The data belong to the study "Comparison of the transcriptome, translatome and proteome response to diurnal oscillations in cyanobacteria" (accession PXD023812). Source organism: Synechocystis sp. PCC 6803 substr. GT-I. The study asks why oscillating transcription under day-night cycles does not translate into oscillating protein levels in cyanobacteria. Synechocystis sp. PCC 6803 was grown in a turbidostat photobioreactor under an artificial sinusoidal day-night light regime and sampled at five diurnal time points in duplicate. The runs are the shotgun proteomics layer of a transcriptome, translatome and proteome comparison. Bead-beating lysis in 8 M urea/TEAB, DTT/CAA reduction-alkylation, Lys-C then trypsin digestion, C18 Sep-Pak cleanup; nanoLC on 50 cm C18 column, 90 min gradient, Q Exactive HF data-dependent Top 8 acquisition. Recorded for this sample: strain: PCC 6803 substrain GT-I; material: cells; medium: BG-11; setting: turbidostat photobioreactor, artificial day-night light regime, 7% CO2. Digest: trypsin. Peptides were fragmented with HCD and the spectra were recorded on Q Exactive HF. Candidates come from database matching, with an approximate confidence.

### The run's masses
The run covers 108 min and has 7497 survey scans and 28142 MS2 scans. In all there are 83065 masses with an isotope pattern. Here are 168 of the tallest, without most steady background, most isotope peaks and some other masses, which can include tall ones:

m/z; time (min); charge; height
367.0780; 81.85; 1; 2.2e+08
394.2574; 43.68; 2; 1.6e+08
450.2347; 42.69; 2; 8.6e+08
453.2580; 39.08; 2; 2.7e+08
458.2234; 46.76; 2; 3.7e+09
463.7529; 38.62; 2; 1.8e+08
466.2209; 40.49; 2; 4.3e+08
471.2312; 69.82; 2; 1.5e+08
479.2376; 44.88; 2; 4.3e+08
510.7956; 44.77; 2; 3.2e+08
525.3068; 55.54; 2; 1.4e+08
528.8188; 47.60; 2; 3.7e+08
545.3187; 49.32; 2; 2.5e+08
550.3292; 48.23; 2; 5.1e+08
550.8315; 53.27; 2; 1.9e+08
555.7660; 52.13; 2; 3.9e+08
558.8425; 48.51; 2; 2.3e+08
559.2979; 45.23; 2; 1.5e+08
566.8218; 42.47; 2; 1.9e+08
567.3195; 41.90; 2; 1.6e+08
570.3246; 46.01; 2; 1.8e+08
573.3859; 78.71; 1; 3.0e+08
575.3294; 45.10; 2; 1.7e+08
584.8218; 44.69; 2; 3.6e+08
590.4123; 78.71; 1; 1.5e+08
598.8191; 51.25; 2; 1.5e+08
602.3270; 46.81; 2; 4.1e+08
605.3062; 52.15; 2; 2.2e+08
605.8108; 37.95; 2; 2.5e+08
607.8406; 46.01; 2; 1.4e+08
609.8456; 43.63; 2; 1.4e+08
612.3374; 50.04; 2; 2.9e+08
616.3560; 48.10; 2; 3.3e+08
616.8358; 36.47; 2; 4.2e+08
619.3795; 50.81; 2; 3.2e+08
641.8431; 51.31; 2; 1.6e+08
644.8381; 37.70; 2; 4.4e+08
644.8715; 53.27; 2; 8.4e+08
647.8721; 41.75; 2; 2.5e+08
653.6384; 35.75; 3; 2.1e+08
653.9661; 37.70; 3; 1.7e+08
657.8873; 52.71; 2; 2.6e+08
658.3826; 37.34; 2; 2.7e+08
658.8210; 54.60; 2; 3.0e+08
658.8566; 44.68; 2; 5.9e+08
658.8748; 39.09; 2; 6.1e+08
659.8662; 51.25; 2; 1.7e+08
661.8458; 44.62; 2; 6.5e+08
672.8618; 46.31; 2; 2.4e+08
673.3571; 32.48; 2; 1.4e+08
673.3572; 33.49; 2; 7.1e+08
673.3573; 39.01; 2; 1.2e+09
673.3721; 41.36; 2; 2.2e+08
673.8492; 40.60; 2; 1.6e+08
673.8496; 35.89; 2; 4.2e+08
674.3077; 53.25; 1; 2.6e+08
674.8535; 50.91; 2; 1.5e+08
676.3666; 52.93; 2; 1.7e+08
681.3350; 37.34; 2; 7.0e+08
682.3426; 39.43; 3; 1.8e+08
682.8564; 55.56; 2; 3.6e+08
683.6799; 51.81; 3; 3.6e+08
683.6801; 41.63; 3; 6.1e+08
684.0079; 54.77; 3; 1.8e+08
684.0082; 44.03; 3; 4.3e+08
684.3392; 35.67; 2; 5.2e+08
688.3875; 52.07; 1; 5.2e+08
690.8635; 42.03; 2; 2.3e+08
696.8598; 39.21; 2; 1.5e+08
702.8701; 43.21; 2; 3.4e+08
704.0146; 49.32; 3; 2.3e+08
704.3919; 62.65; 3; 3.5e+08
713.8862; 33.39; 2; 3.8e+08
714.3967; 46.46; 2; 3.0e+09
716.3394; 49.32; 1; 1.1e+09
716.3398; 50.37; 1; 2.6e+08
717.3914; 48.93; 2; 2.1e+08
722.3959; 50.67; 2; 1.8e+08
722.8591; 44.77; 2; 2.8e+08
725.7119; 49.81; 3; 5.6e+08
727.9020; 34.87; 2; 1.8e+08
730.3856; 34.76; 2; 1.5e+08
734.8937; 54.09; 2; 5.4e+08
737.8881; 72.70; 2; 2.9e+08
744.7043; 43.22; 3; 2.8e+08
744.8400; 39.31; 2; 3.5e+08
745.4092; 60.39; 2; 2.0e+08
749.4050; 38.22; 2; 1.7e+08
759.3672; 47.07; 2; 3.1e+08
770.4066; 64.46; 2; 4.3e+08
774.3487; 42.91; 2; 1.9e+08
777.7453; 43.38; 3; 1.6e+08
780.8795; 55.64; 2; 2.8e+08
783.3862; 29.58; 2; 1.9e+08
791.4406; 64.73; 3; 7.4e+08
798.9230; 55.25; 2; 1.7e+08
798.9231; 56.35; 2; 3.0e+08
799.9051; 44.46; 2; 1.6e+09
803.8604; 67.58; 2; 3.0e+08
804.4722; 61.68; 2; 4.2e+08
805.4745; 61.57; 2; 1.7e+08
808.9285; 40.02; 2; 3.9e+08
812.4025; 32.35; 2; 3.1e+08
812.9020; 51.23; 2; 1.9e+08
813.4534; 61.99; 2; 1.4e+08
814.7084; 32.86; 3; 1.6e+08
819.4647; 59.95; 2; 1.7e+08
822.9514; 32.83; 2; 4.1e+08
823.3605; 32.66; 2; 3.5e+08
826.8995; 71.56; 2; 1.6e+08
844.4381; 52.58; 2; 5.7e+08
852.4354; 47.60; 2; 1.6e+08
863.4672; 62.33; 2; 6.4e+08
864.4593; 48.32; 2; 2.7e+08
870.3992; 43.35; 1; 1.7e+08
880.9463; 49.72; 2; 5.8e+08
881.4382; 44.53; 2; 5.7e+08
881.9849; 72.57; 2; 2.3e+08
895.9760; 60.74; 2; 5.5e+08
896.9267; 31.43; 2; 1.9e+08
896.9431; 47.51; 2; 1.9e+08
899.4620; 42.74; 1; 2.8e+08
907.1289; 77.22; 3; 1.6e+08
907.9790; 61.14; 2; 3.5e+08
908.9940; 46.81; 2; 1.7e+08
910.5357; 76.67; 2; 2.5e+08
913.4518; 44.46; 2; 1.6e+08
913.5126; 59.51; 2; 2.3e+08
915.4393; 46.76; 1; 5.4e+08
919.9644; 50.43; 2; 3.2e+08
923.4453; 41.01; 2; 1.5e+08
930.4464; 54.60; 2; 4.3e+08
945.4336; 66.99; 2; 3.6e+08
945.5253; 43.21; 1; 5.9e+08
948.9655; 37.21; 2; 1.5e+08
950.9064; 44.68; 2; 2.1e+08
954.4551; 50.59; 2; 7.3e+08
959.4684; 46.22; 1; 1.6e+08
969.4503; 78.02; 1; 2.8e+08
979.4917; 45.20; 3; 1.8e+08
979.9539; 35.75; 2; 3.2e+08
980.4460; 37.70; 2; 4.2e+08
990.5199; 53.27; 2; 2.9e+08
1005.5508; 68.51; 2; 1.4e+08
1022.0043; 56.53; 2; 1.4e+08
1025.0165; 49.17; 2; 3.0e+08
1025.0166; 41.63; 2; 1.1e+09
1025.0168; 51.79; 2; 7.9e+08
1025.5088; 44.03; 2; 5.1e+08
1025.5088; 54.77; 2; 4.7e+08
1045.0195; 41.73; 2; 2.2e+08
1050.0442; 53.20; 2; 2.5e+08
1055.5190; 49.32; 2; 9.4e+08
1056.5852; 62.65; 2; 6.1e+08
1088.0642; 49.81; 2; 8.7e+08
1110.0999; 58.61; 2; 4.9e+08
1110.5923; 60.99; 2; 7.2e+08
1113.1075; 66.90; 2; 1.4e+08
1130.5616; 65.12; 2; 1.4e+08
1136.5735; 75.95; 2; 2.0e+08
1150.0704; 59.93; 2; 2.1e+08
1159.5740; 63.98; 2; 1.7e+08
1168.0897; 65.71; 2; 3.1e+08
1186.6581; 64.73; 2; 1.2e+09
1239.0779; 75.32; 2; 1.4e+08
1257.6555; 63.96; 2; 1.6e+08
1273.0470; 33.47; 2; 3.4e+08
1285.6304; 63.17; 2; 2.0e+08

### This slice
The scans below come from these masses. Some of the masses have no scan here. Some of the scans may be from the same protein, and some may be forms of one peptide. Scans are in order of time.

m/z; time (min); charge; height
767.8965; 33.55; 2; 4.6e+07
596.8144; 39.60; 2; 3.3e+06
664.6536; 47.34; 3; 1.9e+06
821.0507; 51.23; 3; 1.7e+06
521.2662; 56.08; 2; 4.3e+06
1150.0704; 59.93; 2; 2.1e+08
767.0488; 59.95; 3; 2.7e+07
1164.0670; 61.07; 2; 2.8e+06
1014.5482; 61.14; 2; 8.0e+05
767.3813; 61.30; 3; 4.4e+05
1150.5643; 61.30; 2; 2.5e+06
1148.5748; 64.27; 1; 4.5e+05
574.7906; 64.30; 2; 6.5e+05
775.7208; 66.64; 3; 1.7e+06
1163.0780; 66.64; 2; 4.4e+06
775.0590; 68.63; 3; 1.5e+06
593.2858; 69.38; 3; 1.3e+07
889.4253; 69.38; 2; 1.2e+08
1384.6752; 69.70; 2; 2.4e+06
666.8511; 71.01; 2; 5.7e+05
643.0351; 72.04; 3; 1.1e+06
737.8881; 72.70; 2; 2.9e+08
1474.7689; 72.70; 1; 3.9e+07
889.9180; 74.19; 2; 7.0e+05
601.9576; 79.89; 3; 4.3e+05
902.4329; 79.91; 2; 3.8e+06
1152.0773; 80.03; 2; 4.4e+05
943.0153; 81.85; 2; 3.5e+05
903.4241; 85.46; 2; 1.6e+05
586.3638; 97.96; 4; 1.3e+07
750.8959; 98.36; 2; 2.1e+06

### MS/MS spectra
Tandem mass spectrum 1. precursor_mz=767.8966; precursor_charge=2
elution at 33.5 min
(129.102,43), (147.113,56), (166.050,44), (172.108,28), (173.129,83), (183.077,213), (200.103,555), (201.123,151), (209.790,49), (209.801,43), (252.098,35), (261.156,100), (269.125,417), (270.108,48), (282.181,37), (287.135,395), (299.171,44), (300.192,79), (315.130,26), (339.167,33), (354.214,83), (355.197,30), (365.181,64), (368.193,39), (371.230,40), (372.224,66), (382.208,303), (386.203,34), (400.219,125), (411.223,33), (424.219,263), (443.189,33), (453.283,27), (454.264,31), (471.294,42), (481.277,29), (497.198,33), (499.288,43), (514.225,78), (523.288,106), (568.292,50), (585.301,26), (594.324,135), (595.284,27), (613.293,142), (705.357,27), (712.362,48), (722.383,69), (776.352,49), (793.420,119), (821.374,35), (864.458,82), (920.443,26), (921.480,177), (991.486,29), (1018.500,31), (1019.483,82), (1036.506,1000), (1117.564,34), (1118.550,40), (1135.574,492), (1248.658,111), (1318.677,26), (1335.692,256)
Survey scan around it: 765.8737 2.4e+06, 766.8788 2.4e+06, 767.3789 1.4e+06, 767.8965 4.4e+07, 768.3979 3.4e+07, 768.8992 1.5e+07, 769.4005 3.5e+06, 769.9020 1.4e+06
Suggested sequence: none found

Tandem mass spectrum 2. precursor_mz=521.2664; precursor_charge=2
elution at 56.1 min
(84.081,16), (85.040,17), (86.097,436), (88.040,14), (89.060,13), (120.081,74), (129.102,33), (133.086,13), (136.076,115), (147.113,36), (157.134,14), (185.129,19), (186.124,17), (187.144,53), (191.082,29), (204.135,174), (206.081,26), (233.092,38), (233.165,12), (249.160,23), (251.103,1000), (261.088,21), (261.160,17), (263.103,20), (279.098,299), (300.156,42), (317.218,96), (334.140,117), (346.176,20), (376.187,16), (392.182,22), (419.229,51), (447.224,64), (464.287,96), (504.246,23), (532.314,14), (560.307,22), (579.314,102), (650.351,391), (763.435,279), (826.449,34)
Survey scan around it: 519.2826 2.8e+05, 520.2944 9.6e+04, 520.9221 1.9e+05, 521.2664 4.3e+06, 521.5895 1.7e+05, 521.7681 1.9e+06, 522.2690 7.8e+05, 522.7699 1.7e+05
Suggested sequence: DYIADFLGK
Assignment confidence: confident, 99%
Ions assigned:
147.113,y1
204.135,y2
317.218,y3
464.287,y4
579.314,y5
650.351,y6
763.435,y7
279.098,b2
392.182,b3
129.102,y1-H2O
186.124,y2-H2O
261.088,b2-H2O
88.040,a1
251.103,a2
157.134,internal IA-CO
185.129,internal IA
233.165,internal FL-CO
261.160,internal FL
263.103,internal DF
300.156,internal IAD
334.140,internal ADF
376.187,internal DFL
447.224,internal IADF
84.081,imm. K-NH3
86.097,imm. L/I
120.081,imm. F
136.076,imm. Y

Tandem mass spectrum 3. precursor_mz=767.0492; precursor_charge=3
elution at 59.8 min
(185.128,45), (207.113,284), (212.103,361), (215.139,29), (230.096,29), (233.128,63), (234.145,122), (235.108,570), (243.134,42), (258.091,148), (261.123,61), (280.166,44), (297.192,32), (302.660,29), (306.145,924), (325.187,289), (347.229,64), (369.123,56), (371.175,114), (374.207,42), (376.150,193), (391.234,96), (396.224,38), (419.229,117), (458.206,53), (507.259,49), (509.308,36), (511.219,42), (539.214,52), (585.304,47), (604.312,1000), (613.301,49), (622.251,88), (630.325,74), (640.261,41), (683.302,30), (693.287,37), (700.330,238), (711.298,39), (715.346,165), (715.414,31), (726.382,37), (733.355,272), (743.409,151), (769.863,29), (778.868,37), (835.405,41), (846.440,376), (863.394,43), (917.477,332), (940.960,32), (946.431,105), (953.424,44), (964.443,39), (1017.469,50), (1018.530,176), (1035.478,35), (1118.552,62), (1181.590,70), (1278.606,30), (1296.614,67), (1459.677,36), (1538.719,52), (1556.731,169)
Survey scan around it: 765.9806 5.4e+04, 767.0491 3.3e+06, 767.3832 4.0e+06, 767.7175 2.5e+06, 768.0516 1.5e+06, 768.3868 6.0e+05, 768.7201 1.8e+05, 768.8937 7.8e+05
Suggested sequence: AYALPNLPYDYTALEPC[+57.0215]ISK
Assignment confidence: confident, 99%
Ions assigned:
234.145,y2
347.229,y3
507.259,y4
604.312,y5
302.660,y5(2+)
733.355,y6
846.440,y7
917.477,y8
1018.530,y9
1181.590,y10
1296.614,y11
1459.677,y12
1556.731,y13
778.868,y13(2+)
835.405,y14(2+)
940.960,y16(2+)
235.108,b2
306.145,b3
419.229,b4
630.325,b6
743.409,b7
1118.552,b10
715.346,y6-H2O
1278.606,y11-H2O
1538.719,y13-H2O
769.863,y13-H2O(2+)
613.301,b6-NH3
726.382,b7-NH3
207.113,a2
391.234,a4
715.414,a7
185.128,internal AL
212.103,internal PN
215.139,internal LE-CO
230.096,internal PC[+57.0215]-CO
233.128,internal PY-CO
243.134,internal LE
258.091,internal PC[+57.0215]
261.123,internal PY
325.187,internal LPN
371.175,internal PC[+57.0215]I
374.207,internal LPY
376.150,internal PYD
396.224,internal ALPN
458.206,internal PC[+57.0215]IS
539.214,internal PYDY
585.304,internal PNLPY
640.261,internal PYDYT
700.330,internal PNLPYD
711.298,internal PYDYTA

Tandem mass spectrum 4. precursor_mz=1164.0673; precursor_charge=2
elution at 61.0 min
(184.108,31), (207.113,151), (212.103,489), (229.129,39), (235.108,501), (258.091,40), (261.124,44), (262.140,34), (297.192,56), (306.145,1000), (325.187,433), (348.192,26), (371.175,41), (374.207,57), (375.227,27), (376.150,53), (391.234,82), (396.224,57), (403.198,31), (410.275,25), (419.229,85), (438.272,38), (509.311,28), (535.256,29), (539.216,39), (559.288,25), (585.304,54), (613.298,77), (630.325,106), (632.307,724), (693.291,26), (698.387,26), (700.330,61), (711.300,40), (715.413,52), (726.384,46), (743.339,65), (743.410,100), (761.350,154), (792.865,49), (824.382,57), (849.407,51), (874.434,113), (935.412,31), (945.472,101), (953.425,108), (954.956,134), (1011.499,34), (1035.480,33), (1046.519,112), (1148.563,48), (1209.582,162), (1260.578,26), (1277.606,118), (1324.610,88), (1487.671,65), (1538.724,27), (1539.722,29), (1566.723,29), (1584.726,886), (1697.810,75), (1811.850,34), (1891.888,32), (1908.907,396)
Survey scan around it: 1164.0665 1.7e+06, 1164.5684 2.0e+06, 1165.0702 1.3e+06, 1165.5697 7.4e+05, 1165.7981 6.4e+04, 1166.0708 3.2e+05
Relative to scan 3, this peptide measures about 27.99 Da heavier. Recurring here: scan 3's b2, b3, b4, b6 and b7. Moved by the same mass: scan 3's y2 to 262.140, y3 to 375.227, y4 to 535.256, y5 to 632.307, y6 to 761.350.
Suggested sequence: AYALPNLPYDYTALEPC[+57.0215]IS[+27.9949]K
Assignment confidence: probable, 90%
Ions assigned:
262.140,y2
375.227,y3
535.256,y4
632.307,y5
761.350,y6
874.434,y7
945.472,y8
1046.519,y9
1209.582,y10
1324.610,y11
1487.671,y12
1584.726,y13
792.865,y13(2+)
1697.810,y14
849.407,y14(2+)
1811.850,y15
1908.907,y16
954.956,y16(2+)
1011.499,y17(2+)
235.108,b2
306.145,b3
419.229,b4
630.325,b6
743.410,b7
743.339,y6-H2O
1566.723,y13-H2O
1891.888,y16-NH3
613.298,b6-NH3
726.384,b7-NH3
207.113,a2
391.234,a4
715.413,a7
184.108,internal PN-CO
212.103,internal PN
258.091,internal PC[+57.0215]
261.124,internal PY
325.187,internal LPN
348.192,internal YAL
371.175,internal PC[+57.0215]I
374.207,internal LPY
376.150,internal PYD
396.224,internal ALPN
438.272,internal LPNL
539.216,internal PYDY
585.304,internal PNLPY
700.330,internal PNLPYD
711.300,internal PYDYTA

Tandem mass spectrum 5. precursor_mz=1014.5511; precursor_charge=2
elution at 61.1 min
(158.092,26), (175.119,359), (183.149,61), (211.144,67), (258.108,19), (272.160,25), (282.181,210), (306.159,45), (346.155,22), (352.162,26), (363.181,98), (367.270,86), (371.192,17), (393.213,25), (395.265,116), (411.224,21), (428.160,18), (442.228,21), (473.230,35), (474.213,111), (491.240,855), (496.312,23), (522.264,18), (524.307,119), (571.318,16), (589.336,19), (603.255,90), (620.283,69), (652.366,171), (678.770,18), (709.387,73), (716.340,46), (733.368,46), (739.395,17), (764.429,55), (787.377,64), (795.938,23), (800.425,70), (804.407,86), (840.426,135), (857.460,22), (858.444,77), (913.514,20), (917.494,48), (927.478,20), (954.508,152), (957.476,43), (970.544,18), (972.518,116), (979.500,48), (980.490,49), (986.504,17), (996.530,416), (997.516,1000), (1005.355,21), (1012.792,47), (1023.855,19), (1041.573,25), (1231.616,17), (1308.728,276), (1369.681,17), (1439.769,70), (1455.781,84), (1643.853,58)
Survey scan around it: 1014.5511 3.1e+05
Suggested sequence: TAVIGFMPAVQLPQGITER
Assignment confidence: probable, 90%
Ions assigned:
175.119,y1
800.425,y7
913.514,y8
1041.573,y9
1308.728,y12
1439.769,y13
1643.853,y15
272.160,b3
589.336,b6
158.092,y1-NH3
571.318,b6-H2O

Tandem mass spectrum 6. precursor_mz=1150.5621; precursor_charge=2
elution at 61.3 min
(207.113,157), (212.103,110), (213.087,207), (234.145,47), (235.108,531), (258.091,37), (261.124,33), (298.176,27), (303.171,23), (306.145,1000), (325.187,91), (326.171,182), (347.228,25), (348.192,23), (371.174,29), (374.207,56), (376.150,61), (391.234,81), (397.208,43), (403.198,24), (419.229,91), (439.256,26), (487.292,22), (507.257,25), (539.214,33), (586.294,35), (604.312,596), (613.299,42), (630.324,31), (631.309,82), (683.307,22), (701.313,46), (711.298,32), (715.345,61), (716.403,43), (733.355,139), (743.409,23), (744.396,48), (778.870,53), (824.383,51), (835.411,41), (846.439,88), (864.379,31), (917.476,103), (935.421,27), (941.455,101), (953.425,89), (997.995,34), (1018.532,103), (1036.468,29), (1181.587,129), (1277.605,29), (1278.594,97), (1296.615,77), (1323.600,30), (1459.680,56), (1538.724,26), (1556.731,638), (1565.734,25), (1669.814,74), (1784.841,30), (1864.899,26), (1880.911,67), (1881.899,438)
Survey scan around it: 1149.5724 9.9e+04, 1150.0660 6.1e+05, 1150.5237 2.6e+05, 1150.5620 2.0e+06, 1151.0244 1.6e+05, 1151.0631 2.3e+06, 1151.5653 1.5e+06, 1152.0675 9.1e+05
Compared with scan 3, the neutral mass is about 0.98 Da heavier. The peaks in common include scan 3's y8, y9, y10, y11, y12, y13, y13(2+) and y14(2+). Shifted by that mass, divided by the ion's charge: scan 3's b6 to 631.309, b7 to 744.396, y16(2+) to 941.455.
Suggested sequence: AYALPN[+0.9840]LPYDYTALEPC[+57.0215]ISK
Assignment confidence: confident, 99%
Ions assigned:
234.145,y2
347.228,y3
507.257,y4
604.312,y5
733.355,y6
846.439,y7
917.476,y8
1018.532,y9
1181.587,y10
1296.615,y11
1459.680,y12
1556.731,y13
778.870,y13(2+)
1669.814,y14
835.411,y14(2+)
1784.841,y15
1881.899,y16
941.455,y16(2+)
997.995,y17(2+)
235.108,b2
306.145,b3
419.229,b4
631.309,b6
744.396,b7
715.345,y6-H2O
1278.594,y11-H2O
1538.724,y13-H2O
613.299,b6-H2O
207.113,a2
391.234,a4
213.087,internal PN[+0.9840]
258.091,internal PC[+57.0215]
261.124,internal PY
326.171,internal LPN[+0.9840]
348.192,internal YAL
371.174,internal PC[+57.0215]I
374.207,internal LPY
376.150,internal PYD
397.208,internal ALPN[+0.9840]
439.256,internal LPN[+0.9840]L
539.214,internal PYDY
701.313,internal PN[+0.9840]LPYD
711.298,internal PYDYTA

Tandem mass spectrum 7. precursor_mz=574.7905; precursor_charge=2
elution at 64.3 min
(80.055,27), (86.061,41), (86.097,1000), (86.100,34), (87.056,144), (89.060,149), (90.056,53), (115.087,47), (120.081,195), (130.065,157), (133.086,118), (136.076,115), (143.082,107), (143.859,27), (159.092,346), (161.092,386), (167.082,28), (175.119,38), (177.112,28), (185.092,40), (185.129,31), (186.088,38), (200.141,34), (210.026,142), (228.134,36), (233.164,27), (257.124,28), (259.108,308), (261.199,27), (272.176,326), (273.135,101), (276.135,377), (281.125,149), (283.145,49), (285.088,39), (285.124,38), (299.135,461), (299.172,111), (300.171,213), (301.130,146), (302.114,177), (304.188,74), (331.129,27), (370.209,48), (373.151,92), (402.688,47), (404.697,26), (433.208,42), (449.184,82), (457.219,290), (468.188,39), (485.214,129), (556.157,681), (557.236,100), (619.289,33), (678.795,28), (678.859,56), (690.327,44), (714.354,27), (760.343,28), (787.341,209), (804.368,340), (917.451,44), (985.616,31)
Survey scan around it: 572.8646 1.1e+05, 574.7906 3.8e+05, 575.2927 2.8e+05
Suggested sequence: WDFVAANLAAA
Assignment confidence: confident, 99%
Ions assigned:
90.056,y1
161.092,y2
302.114,b2
449.184,b3
619.289,b5
690.327,b6
804.368,b7
917.451,b8
143.082,y2-H2O
787.341,b7-NH3
257.124,internal AAN
299.172,internal ANL
370.209,internal AANL
433.208,internal DFVA
86.097,imm. L/I
87.056,imm. N
120.081,imm. F
159.092,imm. W

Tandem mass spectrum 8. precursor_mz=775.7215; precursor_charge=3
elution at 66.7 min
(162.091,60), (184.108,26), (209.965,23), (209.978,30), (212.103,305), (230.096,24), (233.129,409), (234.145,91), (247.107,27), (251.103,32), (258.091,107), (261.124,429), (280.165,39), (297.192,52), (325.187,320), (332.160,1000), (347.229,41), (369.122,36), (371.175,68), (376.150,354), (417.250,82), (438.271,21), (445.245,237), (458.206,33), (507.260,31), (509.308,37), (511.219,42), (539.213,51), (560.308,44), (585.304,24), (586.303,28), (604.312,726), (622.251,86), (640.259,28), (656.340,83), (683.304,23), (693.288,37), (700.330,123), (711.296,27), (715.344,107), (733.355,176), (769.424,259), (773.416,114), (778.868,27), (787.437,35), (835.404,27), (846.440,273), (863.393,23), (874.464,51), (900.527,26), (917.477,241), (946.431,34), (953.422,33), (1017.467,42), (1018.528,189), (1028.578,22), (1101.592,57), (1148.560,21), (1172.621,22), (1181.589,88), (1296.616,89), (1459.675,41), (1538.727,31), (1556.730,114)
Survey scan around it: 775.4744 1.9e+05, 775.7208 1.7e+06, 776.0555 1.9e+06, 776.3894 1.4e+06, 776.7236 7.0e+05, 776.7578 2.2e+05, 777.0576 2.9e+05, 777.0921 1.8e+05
Against scan 3, this peptide measures about 26.02 Da heavier. Recurring here: scan 3's y8, y9, y10, y11, y12, y13, y13(2+) and y14(2+). Moved by the same mass: scan 3's b2 to 261.124, b3 to 332.160, b4 to 445.245, b6 to 656.340, b7 to 769.424.
Suggested sequence: [+26.0157]-AYALPNLPYDYTALEPC[+57.0215]ISK
Assignment confidence: probable, 90%
Ions assigned:
234.145,y2
347.229,y3
507.260,y4
604.312,y5
733.355,y6
846.440,y7
917.477,y8
1018.528,y9
1181.589,y10
1296.616,y11
1459.675,y12
1556.730,y13
778.868,y13(2+)
835.404,y14(2+)
261.124,b2
332.160,b3
445.245,b4
656.340,b6
769.424,b7
586.303,y5-H2O
715.344,y6-H2O
1538.727,y13-H2O
233.129,a2
417.250,a4
184.108,internal PN-CO
212.103,internal PN
230.096,internal PC[+57.0215]-CO
258.091,internal PC[+57.0215]
325.187,internal LPN
371.175,internal PC[+57.0215]I
376.150,internal PYD
438.271,internal LPNL
458.206,internal PC[+57.0215]IS
539.213,internal PYDY
585.304,internal PNLPY
640.259,internal PYDYT
700.330,internal PNLPYD
711.296,internal PYDYTA

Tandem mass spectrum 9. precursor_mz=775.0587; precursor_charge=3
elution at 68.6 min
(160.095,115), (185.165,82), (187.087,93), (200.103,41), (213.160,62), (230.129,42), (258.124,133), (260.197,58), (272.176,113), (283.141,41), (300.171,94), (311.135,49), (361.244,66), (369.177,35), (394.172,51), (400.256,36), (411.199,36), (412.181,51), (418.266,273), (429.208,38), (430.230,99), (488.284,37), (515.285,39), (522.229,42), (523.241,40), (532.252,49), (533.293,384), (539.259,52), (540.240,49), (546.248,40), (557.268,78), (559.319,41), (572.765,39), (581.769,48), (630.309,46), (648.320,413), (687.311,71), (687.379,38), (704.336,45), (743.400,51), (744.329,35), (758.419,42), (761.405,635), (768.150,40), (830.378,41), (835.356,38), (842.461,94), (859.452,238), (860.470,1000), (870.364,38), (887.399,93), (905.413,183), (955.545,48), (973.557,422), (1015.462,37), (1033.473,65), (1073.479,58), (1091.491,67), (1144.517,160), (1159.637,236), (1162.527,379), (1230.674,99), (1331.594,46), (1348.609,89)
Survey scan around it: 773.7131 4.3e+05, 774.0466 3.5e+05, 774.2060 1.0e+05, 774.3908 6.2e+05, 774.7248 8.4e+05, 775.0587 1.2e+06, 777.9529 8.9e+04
Suggested sequence: QAGATQFGSGWAWLVLDN[+0.9840]GTLK selected as M+2
Assignment confidence: probable, 90%
Ions assigned:
260.197,y2
361.244,y3
418.266,y4
533.293,y5
648.320,y6
761.405,y7
860.470,y8
973.557,y9
1159.637,y10
1230.674,y11
200.103,b2
429.208,b5
557.268,b6
704.336,b7
905.413,b10
1091.491,b11
1162.527,b12
1348.609,b13
400.256,y4-H2O
515.285,y5-H2O
630.309,y6-H2O
743.400,y7-H2O
842.461,y8-H2O
955.545,y9-H2O
311.135,b4-NH3
411.199,b5-H2O
412.181,b5-NH3
539.259,b6-H2O
540.240,b6-NH3
687.311,b7-NH3
744.329,b8-NH3
830.378,b9-H2O
887.399,b10-H2O
1073.479,b11-H2O
1144.517,b12-H2O
185.165,internal LV-CO
213.160,internal LV
230.129,internal WA-CO
258.124,internal WA
272.176,internal WL-CO
300.171,internal WL

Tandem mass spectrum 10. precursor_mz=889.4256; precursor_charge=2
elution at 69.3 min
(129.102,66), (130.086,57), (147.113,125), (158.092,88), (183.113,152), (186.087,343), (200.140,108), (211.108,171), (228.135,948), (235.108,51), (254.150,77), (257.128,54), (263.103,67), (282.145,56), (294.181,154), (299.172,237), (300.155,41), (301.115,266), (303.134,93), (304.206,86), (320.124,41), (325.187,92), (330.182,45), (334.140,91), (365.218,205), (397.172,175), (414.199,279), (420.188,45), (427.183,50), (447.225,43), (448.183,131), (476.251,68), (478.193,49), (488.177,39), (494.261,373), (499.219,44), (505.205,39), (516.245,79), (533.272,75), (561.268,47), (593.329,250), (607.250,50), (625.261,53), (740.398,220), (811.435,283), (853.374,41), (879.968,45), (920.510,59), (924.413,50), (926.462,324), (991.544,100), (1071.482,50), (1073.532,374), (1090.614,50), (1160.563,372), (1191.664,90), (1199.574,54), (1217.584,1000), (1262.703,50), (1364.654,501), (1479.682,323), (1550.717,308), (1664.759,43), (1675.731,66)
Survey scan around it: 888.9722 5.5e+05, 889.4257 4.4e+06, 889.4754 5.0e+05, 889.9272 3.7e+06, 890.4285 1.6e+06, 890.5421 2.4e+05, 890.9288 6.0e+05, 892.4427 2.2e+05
Suggested sequence: INADFGSFDAFVEAFK
Assignment confidence: confident, 99%
Ions assigned:
147.113,y1
294.181,y2
365.218,y3
494.261,y4
593.329,y5
740.398,y6
811.435,y7
926.462,y8
1073.532,y9
1160.563,y10
1217.584,y11
1364.654,y12
1479.682,y13
1550.717,y14
1664.759,y15
228.135,b2
299.172,b3
414.199,b4
561.268,b5
129.102,y1-H2O
130.086,y1-NH3
476.251,y4-H2O
1199.574,y11-H2O
211.108,b2-NH3
282.145,b3-NH3
397.172,b4-NH3
200.140,a2
533.272,a5
158.092,internal NA-CO
186.087,internal NA
235.108,internal SF
263.103,internal DF
300.155,internal VEA
301.115,internal NAD
320.124,internal DFG
334.140,internal ADF
447.225,internal AFVE
448.183,internal NADF

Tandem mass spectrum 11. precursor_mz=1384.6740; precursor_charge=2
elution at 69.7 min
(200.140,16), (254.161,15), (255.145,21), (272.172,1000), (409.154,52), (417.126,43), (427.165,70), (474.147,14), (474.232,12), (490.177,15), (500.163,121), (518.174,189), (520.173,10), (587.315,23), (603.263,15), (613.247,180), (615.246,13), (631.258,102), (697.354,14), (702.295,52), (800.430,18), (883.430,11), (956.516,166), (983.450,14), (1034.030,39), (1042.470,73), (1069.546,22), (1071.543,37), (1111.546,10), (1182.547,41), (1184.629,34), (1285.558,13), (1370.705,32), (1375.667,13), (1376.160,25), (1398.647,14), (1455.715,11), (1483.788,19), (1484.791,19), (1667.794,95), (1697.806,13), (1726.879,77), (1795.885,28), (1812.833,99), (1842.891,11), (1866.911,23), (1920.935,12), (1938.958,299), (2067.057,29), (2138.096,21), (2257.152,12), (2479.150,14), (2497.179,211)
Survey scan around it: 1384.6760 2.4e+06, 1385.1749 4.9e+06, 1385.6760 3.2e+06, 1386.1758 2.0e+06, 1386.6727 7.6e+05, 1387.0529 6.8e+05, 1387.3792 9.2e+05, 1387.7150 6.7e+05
Suggested sequence: C[+39.9949]LC[+57.0215]TLAKPDGGELWIDGVNVLSDPR
Assignment confidence: likely, 75%
Ions assigned:
272.172,y2
474.232,y4
587.315,y5
800.430,y7
956.516,y9
1071.543,y10
1184.629,y11
1370.705,y12
1483.788,y13
1726.879,y16
1938.958,y18
2067.057,y19
1034.030,y19(2+)
2138.096,y20
1069.546,y20(2+)
417.126,b3
518.174,b4
631.258,b5
702.295,b6
1042.470,b9
1285.558,b12
1398.647,b13
1697.806,b15
1812.833,b16
2497.179,b23
254.161,y2-H2O
255.145,y2-NH3
1920.935,y18-H2O
500.163,b4-H2O
613.247,b5-H2O
2479.150,b23-H2O
490.177,a4
603.263,a5
1375.667,prec-H2O(2+)
1376.160,prec-NH3(2+)
200.140,internal AK
1484.791,y13+i

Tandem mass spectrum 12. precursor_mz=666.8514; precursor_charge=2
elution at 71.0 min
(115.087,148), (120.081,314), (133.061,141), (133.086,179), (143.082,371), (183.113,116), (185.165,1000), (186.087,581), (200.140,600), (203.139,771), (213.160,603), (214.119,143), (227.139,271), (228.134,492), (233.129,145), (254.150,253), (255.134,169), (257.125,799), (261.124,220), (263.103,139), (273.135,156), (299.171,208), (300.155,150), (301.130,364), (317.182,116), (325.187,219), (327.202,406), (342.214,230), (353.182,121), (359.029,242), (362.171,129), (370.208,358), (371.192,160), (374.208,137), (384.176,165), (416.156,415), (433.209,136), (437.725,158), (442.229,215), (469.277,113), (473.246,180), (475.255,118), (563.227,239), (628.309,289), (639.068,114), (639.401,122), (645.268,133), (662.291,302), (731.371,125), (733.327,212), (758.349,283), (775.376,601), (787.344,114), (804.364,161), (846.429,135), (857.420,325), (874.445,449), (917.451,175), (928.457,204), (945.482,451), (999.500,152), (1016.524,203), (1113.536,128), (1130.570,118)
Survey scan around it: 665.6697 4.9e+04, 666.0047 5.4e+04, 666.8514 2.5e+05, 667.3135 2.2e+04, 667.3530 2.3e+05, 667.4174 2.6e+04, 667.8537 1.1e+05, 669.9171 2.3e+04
Suggested sequence: LVNWDFVAANLA
Assignment confidence: confident, 99%
Ions assigned:
203.139,y2
317.182,y3
213.160,b2
327.202,b3
628.309,b5
775.376,b6
874.445,b7
945.482,b8
1016.524,b9
1130.570,b10
299.171,y3-H2O
300.155,y3-NH3
370.208,y4-H2O
371.192,y4-NH3
442.229,y5-NH3
758.349,b6-NH3
857.420,b7-NH3
928.457,b8-NH3
999.500,b9-NH3
1113.536,b10-NH3
185.165,a2
115.087,internal AA-CO
143.082,internal AA
186.087,internal AN
200.140,internal NL-CO
214.119,internal VN
228.134,internal NL
257.125,internal AAN
263.103,internal DF
273.135,internal NW-CO
301.130,internal NW
362.171,internal DFV
416.156,internal NWD
433.209,internal DFVA
563.227,internal NWDF
120.081,imm. F

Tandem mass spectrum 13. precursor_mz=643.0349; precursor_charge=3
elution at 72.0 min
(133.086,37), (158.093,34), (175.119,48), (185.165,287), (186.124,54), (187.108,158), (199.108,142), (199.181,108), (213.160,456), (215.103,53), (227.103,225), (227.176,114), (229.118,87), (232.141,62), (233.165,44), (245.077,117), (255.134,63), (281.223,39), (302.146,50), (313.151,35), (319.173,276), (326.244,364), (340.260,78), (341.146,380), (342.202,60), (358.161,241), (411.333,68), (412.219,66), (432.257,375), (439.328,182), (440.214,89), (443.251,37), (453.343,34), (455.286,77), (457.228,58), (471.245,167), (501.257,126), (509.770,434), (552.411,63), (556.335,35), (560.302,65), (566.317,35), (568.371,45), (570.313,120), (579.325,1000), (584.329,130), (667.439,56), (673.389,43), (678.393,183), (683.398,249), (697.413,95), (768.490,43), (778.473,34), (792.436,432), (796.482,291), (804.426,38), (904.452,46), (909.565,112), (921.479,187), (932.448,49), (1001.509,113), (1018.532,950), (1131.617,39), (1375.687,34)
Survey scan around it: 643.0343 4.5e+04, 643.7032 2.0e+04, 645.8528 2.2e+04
Suggested sequence: VLLILDEIPENVFLSGR
Assignment confidence: confident, 99%
Ions assigned:
175.119,y1
232.141,y2
319.173,y3
432.257,y4
579.325,y5
678.393,y6
792.436,y7
921.479,y8
1018.532,y9
509.770,y9(2+)
1131.617,y10
566.317,y10(2+)
1375.687,y12
213.160,b2
326.244,b3
439.328,b4
552.411,b5
667.439,b6
796.482,b7
909.565,b8
158.093,y1-NH3
302.146,y3-NH3
904.452,y8-NH3
1001.509,y9-NH3
501.257,y9-NH3(2+)
778.473,b7-H2O
185.165,a2
411.333,a4
768.490,a7
199.108,internal PE-CO
199.181,internal LL-CO
227.103,internal PE
227.176,internal LL
229.118,internal LD
245.077,internal DE
340.260,internal LLI
341.146,internal PEN
342.202,internal ILD
358.161,internal LDE
440.214,internal PENV
453.343,internal LLIL
455.286,internal LILD
471.245,internal ILDE

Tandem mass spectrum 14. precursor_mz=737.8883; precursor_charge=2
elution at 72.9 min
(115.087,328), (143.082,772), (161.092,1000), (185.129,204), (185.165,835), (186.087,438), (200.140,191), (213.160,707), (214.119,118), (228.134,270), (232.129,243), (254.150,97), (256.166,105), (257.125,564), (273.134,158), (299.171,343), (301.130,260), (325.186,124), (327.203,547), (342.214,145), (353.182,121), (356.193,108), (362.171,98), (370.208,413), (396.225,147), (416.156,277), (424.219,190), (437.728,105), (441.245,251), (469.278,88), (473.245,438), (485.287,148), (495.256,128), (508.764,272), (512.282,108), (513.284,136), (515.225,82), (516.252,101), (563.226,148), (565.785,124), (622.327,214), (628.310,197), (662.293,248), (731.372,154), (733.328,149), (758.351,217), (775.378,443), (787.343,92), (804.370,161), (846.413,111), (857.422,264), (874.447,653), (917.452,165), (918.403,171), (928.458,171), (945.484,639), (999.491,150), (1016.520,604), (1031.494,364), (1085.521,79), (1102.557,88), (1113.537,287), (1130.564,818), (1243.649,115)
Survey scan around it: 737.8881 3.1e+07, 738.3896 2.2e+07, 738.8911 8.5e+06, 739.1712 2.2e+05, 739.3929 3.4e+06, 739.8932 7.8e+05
Against scan 12, this peptide measures about 142.07 Da heavier. Recurring here: that scan's b2, b3, b5, b6, b7, b8, b9 and b10.
Suggested sequence: LVNWDFVAANLAAA
Assignment confidence: confident, 99%
Ions assigned:
161.092,y2
232.129,y3
213.160,b2
327.203,b3
513.284,b4
628.310,b5
775.378,b6
874.447,b7
945.484,b8
1016.520,b9
1130.564,b10
1243.649,b11
143.082,y2-H2O
214.119,y3-H2O
758.351,b6-NH3
857.422,b7-NH3
928.458,b8-NH3
999.491,b9-NH3
1113.537,b10-NH3
185.165,a2
485.287,a4
185.129,internal LA
186.087,internal AN
200.140,internal NL-CO
228.134,internal NL
256.166,internal LAA
257.125,internal AAN
273.134,internal NW-CO
299.171,internal ANL
301.130,internal NW
356.193,internal VAAN
362.171,internal DFV
370.208,internal AANL
416.156,internal NWD
515.225,internal VNWD
563.226,internal NWDF

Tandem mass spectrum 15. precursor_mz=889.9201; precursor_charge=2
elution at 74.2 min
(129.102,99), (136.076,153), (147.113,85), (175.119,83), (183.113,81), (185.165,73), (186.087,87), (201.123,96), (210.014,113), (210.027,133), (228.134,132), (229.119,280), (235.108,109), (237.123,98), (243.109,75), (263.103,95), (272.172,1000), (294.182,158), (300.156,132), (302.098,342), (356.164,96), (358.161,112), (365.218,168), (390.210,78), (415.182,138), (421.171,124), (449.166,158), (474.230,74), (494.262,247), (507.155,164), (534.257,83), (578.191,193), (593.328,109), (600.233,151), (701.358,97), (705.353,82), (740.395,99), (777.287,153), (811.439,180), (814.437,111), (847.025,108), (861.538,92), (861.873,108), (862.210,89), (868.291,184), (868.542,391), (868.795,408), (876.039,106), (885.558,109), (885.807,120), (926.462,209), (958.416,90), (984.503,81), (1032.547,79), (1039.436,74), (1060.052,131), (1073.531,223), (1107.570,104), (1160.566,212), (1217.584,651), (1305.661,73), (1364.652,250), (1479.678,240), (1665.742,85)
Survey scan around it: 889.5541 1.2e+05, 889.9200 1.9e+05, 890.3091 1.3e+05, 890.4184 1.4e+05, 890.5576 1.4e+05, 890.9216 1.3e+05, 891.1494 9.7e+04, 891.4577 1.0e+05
Against scan 10, the neutral mass is about 0.99 Da heavier. The peaks in common include scan 10's y6, y7, y8, y9, y10, y11, y12 and y13. Moved by the same mass: that scan's b2 to 229.119, b3 to 300.156, b4 to 415.182, y15 to 1665.742.
Suggested sequence: IN[+0.9840]ADFGSFDAFVEAFK
Assignment confidence: confident, 98%
Ions assigned:
147.113,y1
294.182,y2
365.218,y3
494.262,y4
593.328,y5
740.395,y6
811.439,y7
926.462,y8
1073.531,y9
1160.566,y10
1217.584,y11
1364.652,y12
1479.678,y13
1665.742,y15
229.119,b2
300.156,b3
415.182,b4
1039.436,b10
129.102,y1-H2O
201.123,a2
302.098,internal N[+0.9840]AD
421.171,internal SFDA
449.166,internal N[+0.9840]ADF

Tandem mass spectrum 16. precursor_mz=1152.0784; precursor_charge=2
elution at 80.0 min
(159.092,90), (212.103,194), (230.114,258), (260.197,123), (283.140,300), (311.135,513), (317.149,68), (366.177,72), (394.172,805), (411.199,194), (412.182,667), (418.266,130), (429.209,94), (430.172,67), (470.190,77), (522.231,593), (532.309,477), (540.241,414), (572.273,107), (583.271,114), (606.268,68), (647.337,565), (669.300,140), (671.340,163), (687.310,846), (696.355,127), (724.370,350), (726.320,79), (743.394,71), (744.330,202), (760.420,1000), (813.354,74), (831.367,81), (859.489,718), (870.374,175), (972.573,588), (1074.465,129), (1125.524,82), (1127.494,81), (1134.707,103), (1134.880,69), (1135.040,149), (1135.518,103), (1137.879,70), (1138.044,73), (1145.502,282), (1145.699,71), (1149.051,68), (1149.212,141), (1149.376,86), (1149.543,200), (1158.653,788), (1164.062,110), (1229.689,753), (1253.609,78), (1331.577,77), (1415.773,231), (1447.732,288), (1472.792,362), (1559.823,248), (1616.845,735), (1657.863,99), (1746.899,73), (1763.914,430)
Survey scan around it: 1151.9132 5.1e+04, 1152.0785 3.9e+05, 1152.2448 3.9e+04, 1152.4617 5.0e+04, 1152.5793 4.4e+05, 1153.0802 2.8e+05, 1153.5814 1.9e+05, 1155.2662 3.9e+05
Suggested sequence: [-17.0265]-QAGATQFGSGWAWLVLDNGTLK
Assignment confidence: confident, 99%
Ions assigned:
260.197,y2
418.266,y4
532.309,y5
647.337,y6
760.420,y7
859.489,y8
972.573,y9
1158.653,y10
1229.689,y11
1415.773,y12
1472.792,y13
1559.823,y14
1616.845,y15
1763.914,y16
311.135,b4
412.182,b5
540.241,b6
687.310,b7
744.330,b8
831.367,b9
1074.465,b11
1145.502,b12
1331.577,b13
743.394,y7-NH3
1746.899,y16-NH3
394.172,b5-H2O
522.231,b6-H2O
669.300,b7-H2O
726.320,b8-H2O
813.354,b9-H2O
870.374,b10-H2O
1127.494,b12-H2O
212.103,a3
283.140,a4
230.114,internal TQ
159.092,imm. W

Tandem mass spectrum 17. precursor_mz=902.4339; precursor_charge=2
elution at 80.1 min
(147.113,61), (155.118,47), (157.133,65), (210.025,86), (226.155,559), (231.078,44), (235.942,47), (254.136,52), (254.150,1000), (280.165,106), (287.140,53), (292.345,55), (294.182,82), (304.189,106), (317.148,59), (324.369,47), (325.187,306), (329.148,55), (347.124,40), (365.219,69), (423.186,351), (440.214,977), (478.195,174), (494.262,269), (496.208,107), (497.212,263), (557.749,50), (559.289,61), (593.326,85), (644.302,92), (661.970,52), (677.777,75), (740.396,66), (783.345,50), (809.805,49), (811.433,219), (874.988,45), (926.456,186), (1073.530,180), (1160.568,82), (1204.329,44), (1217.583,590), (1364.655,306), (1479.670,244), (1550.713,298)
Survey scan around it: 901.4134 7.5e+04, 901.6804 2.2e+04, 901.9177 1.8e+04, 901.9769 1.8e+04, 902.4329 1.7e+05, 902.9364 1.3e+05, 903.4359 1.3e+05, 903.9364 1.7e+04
Against scan 10, this peptide measures about 26.02 Da heavier. The peaks in common include that scan's y7, y8, y9, y10, y11, y12, y13 and y14. Shifted by that mass: that scan's b2 to 254.150, b3 to 325.187, b4 to 440.214.
Suggested sequence: [+26.0157]-INADFGSFDAFVEAFK
Assignment confidence: probable, 85%
Ions assigned:
147.113,y1
294.182,y2
365.219,y3
494.262,y4
593.326,y5
740.396,y6
811.433,y7
926.456,y8
1073.530,y9
1160.568,y10
1217.583,y11
1364.655,y12
1479.670,y13
1550.713,y14
254.150,b2
325.187,b3
440.214,b4
644.302,b6
423.186,b4-NH3
226.155,a2

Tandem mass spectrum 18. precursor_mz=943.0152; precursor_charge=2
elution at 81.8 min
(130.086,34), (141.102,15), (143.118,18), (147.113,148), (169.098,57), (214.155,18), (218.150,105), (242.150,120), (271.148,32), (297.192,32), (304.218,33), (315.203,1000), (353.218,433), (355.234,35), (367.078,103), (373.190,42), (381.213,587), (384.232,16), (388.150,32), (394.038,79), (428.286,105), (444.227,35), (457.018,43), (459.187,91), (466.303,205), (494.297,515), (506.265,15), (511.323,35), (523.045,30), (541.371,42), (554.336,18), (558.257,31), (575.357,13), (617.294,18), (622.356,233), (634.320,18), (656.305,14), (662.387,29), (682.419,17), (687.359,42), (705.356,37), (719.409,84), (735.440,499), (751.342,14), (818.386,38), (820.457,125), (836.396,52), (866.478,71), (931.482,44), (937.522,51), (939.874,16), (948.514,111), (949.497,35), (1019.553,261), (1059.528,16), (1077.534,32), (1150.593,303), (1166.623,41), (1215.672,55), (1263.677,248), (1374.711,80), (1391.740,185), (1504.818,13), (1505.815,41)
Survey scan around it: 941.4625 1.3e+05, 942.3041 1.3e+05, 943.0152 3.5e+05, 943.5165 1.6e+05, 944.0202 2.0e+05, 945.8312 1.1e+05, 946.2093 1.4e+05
Suggested sequence: [-17.0265]-QVGLIQLMAQTGSFIPAK
Assignment confidence: confident, 99%
Ions assigned:
147.113,y1
218.150,y2
315.203,y3
428.286,y4
575.357,y5
662.387,y6
719.409,y7
820.457,y8
948.514,y9
1019.553,y10
1150.593,y11
1263.677,y12
1391.740,y13
1504.818,y14
381.213,b4
494.297,b5
622.356,b6
735.440,b7
866.478,b8
937.522,b9
1166.623,b11
130.086,y1-NH3
297.192,y3-H2O
931.482,y9-NH3
1374.711,y13-NH3
353.218,a4
466.303,a5
141.102,internal PA-CO
169.098,internal PA
214.155,internal IQ-CO
242.150,internal IQ
355.234,internal LIQ
373.190,internal QLM
444.227,internal QLMA

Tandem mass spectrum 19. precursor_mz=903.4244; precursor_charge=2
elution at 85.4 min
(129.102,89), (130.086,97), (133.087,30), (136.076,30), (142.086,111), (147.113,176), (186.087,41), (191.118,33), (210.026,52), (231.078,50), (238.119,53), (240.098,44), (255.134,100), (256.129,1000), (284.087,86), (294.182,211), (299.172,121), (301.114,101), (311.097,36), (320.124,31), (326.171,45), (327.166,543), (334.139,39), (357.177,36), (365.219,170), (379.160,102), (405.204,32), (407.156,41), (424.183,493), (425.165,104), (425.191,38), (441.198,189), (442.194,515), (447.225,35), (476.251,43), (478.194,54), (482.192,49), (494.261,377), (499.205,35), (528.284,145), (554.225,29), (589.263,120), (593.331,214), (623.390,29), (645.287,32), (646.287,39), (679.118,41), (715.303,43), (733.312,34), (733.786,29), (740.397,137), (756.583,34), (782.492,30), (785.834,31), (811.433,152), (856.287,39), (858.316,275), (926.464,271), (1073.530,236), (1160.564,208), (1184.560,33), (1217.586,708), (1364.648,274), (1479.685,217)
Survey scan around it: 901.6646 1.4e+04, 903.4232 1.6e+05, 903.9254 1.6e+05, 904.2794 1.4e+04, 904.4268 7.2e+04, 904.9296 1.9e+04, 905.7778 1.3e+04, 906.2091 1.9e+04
Relative to scan 10, the neutral mass is about 28.00 Da heavier. Recurring here: that scan's y6, y7, y8, y9, y10, y11, y12 and y13. Shifted by that mass: that scan's b2 to 256.129, b3 to 327.166, b4 to 442.194, b5 to 589.263.
Suggested sequence: [+27.9949]-INADFGSFDAFVEAFK
Assignment confidence: probable, 90%
Ions assigned:
147.113,y1
294.182,y2
365.219,y3
494.261,y4
593.331,y5
740.397,y6
811.433,y7
926.464,y8
1073.530,y9
1160.564,y10
1217.586,y11
1364.648,y12
1479.685,y13
142.086,b1
256.129,b2
327.166,b3
442.194,b4
589.263,b5
646.287,b6
733.312,b7
129.102,y1-H2O
130.086,y1-NH3
476.251,y4-H2O
238.119,b2-H2O
424.183,b4-H2O
425.165,b4-NH3
715.303,b7-H2O
299.172,a3
186.087,internal NA
301.114,internal NAD
320.124,internal DFG
334.139,internal ADF
407.156,internal DFGS
447.225,internal AFVE

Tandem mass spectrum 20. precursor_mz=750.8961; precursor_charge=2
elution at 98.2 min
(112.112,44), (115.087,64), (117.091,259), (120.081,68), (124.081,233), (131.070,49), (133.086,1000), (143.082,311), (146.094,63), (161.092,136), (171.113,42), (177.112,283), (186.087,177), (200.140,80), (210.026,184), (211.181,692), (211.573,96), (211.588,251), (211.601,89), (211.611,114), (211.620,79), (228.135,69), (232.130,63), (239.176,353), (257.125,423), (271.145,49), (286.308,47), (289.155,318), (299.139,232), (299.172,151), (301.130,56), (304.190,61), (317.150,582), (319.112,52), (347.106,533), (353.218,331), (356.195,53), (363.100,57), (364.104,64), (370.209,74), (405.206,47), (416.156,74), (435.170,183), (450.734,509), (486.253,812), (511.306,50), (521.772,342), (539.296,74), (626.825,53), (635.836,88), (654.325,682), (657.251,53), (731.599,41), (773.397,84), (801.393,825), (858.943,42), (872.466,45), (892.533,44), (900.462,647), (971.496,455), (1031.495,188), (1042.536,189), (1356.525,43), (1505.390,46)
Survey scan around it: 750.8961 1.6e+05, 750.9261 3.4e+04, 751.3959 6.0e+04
Against scan 14, this peptide measures about 26.02 Da heavier. Recurring here: scan 14's y2 and y3. Shifted by that mass: scan 14's b2 to 239.176, b3 to 353.218, b4 to 539.296, b5 to 654.325, b6 to 801.393.
Suggested sequence: [+26.0157]-LVNWDFVAANLAAA
Assignment confidence: probable, 85%
Ions assigned:
161.092,y2
232.130,y3
239.176,b2
353.218,b3
539.296,b4
654.325,b5
801.393,b6
900.462,b7
971.496,b8
1042.536,b9
143.082,y2-H2O
112.112,a1
211.181,a2
511.306,a4
773.397,a6
872.466,a7
257.125,internal AAN
299.172,internal ANL
356.195,internal VAAN
370.209,internal AANL
416.156,internal NWD
120.081,imm. F

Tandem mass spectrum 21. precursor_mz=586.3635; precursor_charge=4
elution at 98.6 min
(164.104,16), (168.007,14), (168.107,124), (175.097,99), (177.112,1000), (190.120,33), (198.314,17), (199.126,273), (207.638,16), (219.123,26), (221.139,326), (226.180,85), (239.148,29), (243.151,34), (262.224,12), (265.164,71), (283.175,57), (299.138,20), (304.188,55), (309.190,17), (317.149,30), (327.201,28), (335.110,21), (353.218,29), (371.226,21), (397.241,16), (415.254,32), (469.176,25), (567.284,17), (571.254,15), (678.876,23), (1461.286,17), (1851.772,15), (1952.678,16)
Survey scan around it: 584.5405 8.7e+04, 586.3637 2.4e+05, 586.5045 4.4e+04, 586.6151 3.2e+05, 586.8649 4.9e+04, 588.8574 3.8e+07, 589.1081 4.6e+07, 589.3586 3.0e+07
Suggested sequence: unknown

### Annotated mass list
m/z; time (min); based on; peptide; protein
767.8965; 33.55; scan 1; unknown; -
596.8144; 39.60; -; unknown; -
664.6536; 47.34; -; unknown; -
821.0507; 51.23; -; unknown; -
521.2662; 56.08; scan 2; DYIADFLGK; sodB
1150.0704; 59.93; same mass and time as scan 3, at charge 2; AYALPNLPYDYTALEPC[+57.0215]ISK; sodB
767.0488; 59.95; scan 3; AYALPNLPYDYTALEPC[+57.0215]ISK; sodB
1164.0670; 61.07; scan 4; AYALPNLPYDYTALEPC[+57.0215]IS[+27.9949]K; sodB
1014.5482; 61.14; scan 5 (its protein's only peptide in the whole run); TAVIGFMPAVQLPQGITER; Slr1444 protein (P73516) (rests on one peptide)
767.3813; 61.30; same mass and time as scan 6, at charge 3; AYALPN[+0.9840]LPYDYTALEPC[+57.0215]ISK; sodB
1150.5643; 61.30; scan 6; AYALPN[+0.9840]LPYDYTALEPC[+57.0215]ISK; sodB
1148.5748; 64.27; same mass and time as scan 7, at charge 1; WDFVAANLAAA; sodB
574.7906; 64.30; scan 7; WDFVAANLAAA; sodB
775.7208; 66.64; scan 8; [+26.0157]-AYALPNLPYDYTALEPC[+57.0215]ISK; sodB
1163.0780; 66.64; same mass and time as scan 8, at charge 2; [+26.0157]-AYALPNLPYDYTALEPC[+57.0215]ISK; sodB
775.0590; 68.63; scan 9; QAGATQFGSGWAWLVLDN[+0.9840]GTLK selected as M+2; sodB
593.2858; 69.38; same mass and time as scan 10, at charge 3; INADFGSFDAFVEAFK; sodB
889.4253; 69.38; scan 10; INADFGSFDAFVEAFK; sodB
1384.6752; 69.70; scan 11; C[+39.9949]LC[+57.0215]TLAKPDGGELWIDGVNVLSDPR (uncertain); ABC transporter (Q55619), if the peptide is right
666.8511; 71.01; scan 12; LVNWDFVAANLA; sodB
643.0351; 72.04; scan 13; VLLILDEIPENVFLSGR; rplD
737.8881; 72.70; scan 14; LVNWDFVAANLAAA; sodB
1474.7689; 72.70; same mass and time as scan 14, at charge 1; LVNWDFVAANLAAA; sodB
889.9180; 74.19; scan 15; IN[+0.9840]ADFGSFDAFVEAFK; sodB
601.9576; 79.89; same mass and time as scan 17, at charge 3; [+26.0157]-INADFGSFDAFVEAFK; sodB
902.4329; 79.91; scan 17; [+26.0157]-INADFGSFDAFVEAFK; sodB
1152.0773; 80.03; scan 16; [-17.0265]-QAGATQFGSGWAWLVLDNGTLK; sodB
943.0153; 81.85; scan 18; [-17.0265]-QVGLIQLMAQTGSFIPAK; mutS
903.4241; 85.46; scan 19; [+27.9949]-INADFGSFDAFVEAFK; sodB
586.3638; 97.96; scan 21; unknown; -
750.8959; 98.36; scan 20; [+26.0157]-LVNWDFVAANLAAA; sodB

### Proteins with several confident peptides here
- Scans 2, 3, 4, 6, 7, 8, 9, 10, 12, 14, 15, 16, 17, 19 and 20: 7 peptides of Superoxide dismutase [Fe] (sodB, P77968). These scans cover residues 2-21, 102-139 and 177-199 of its 199 residues.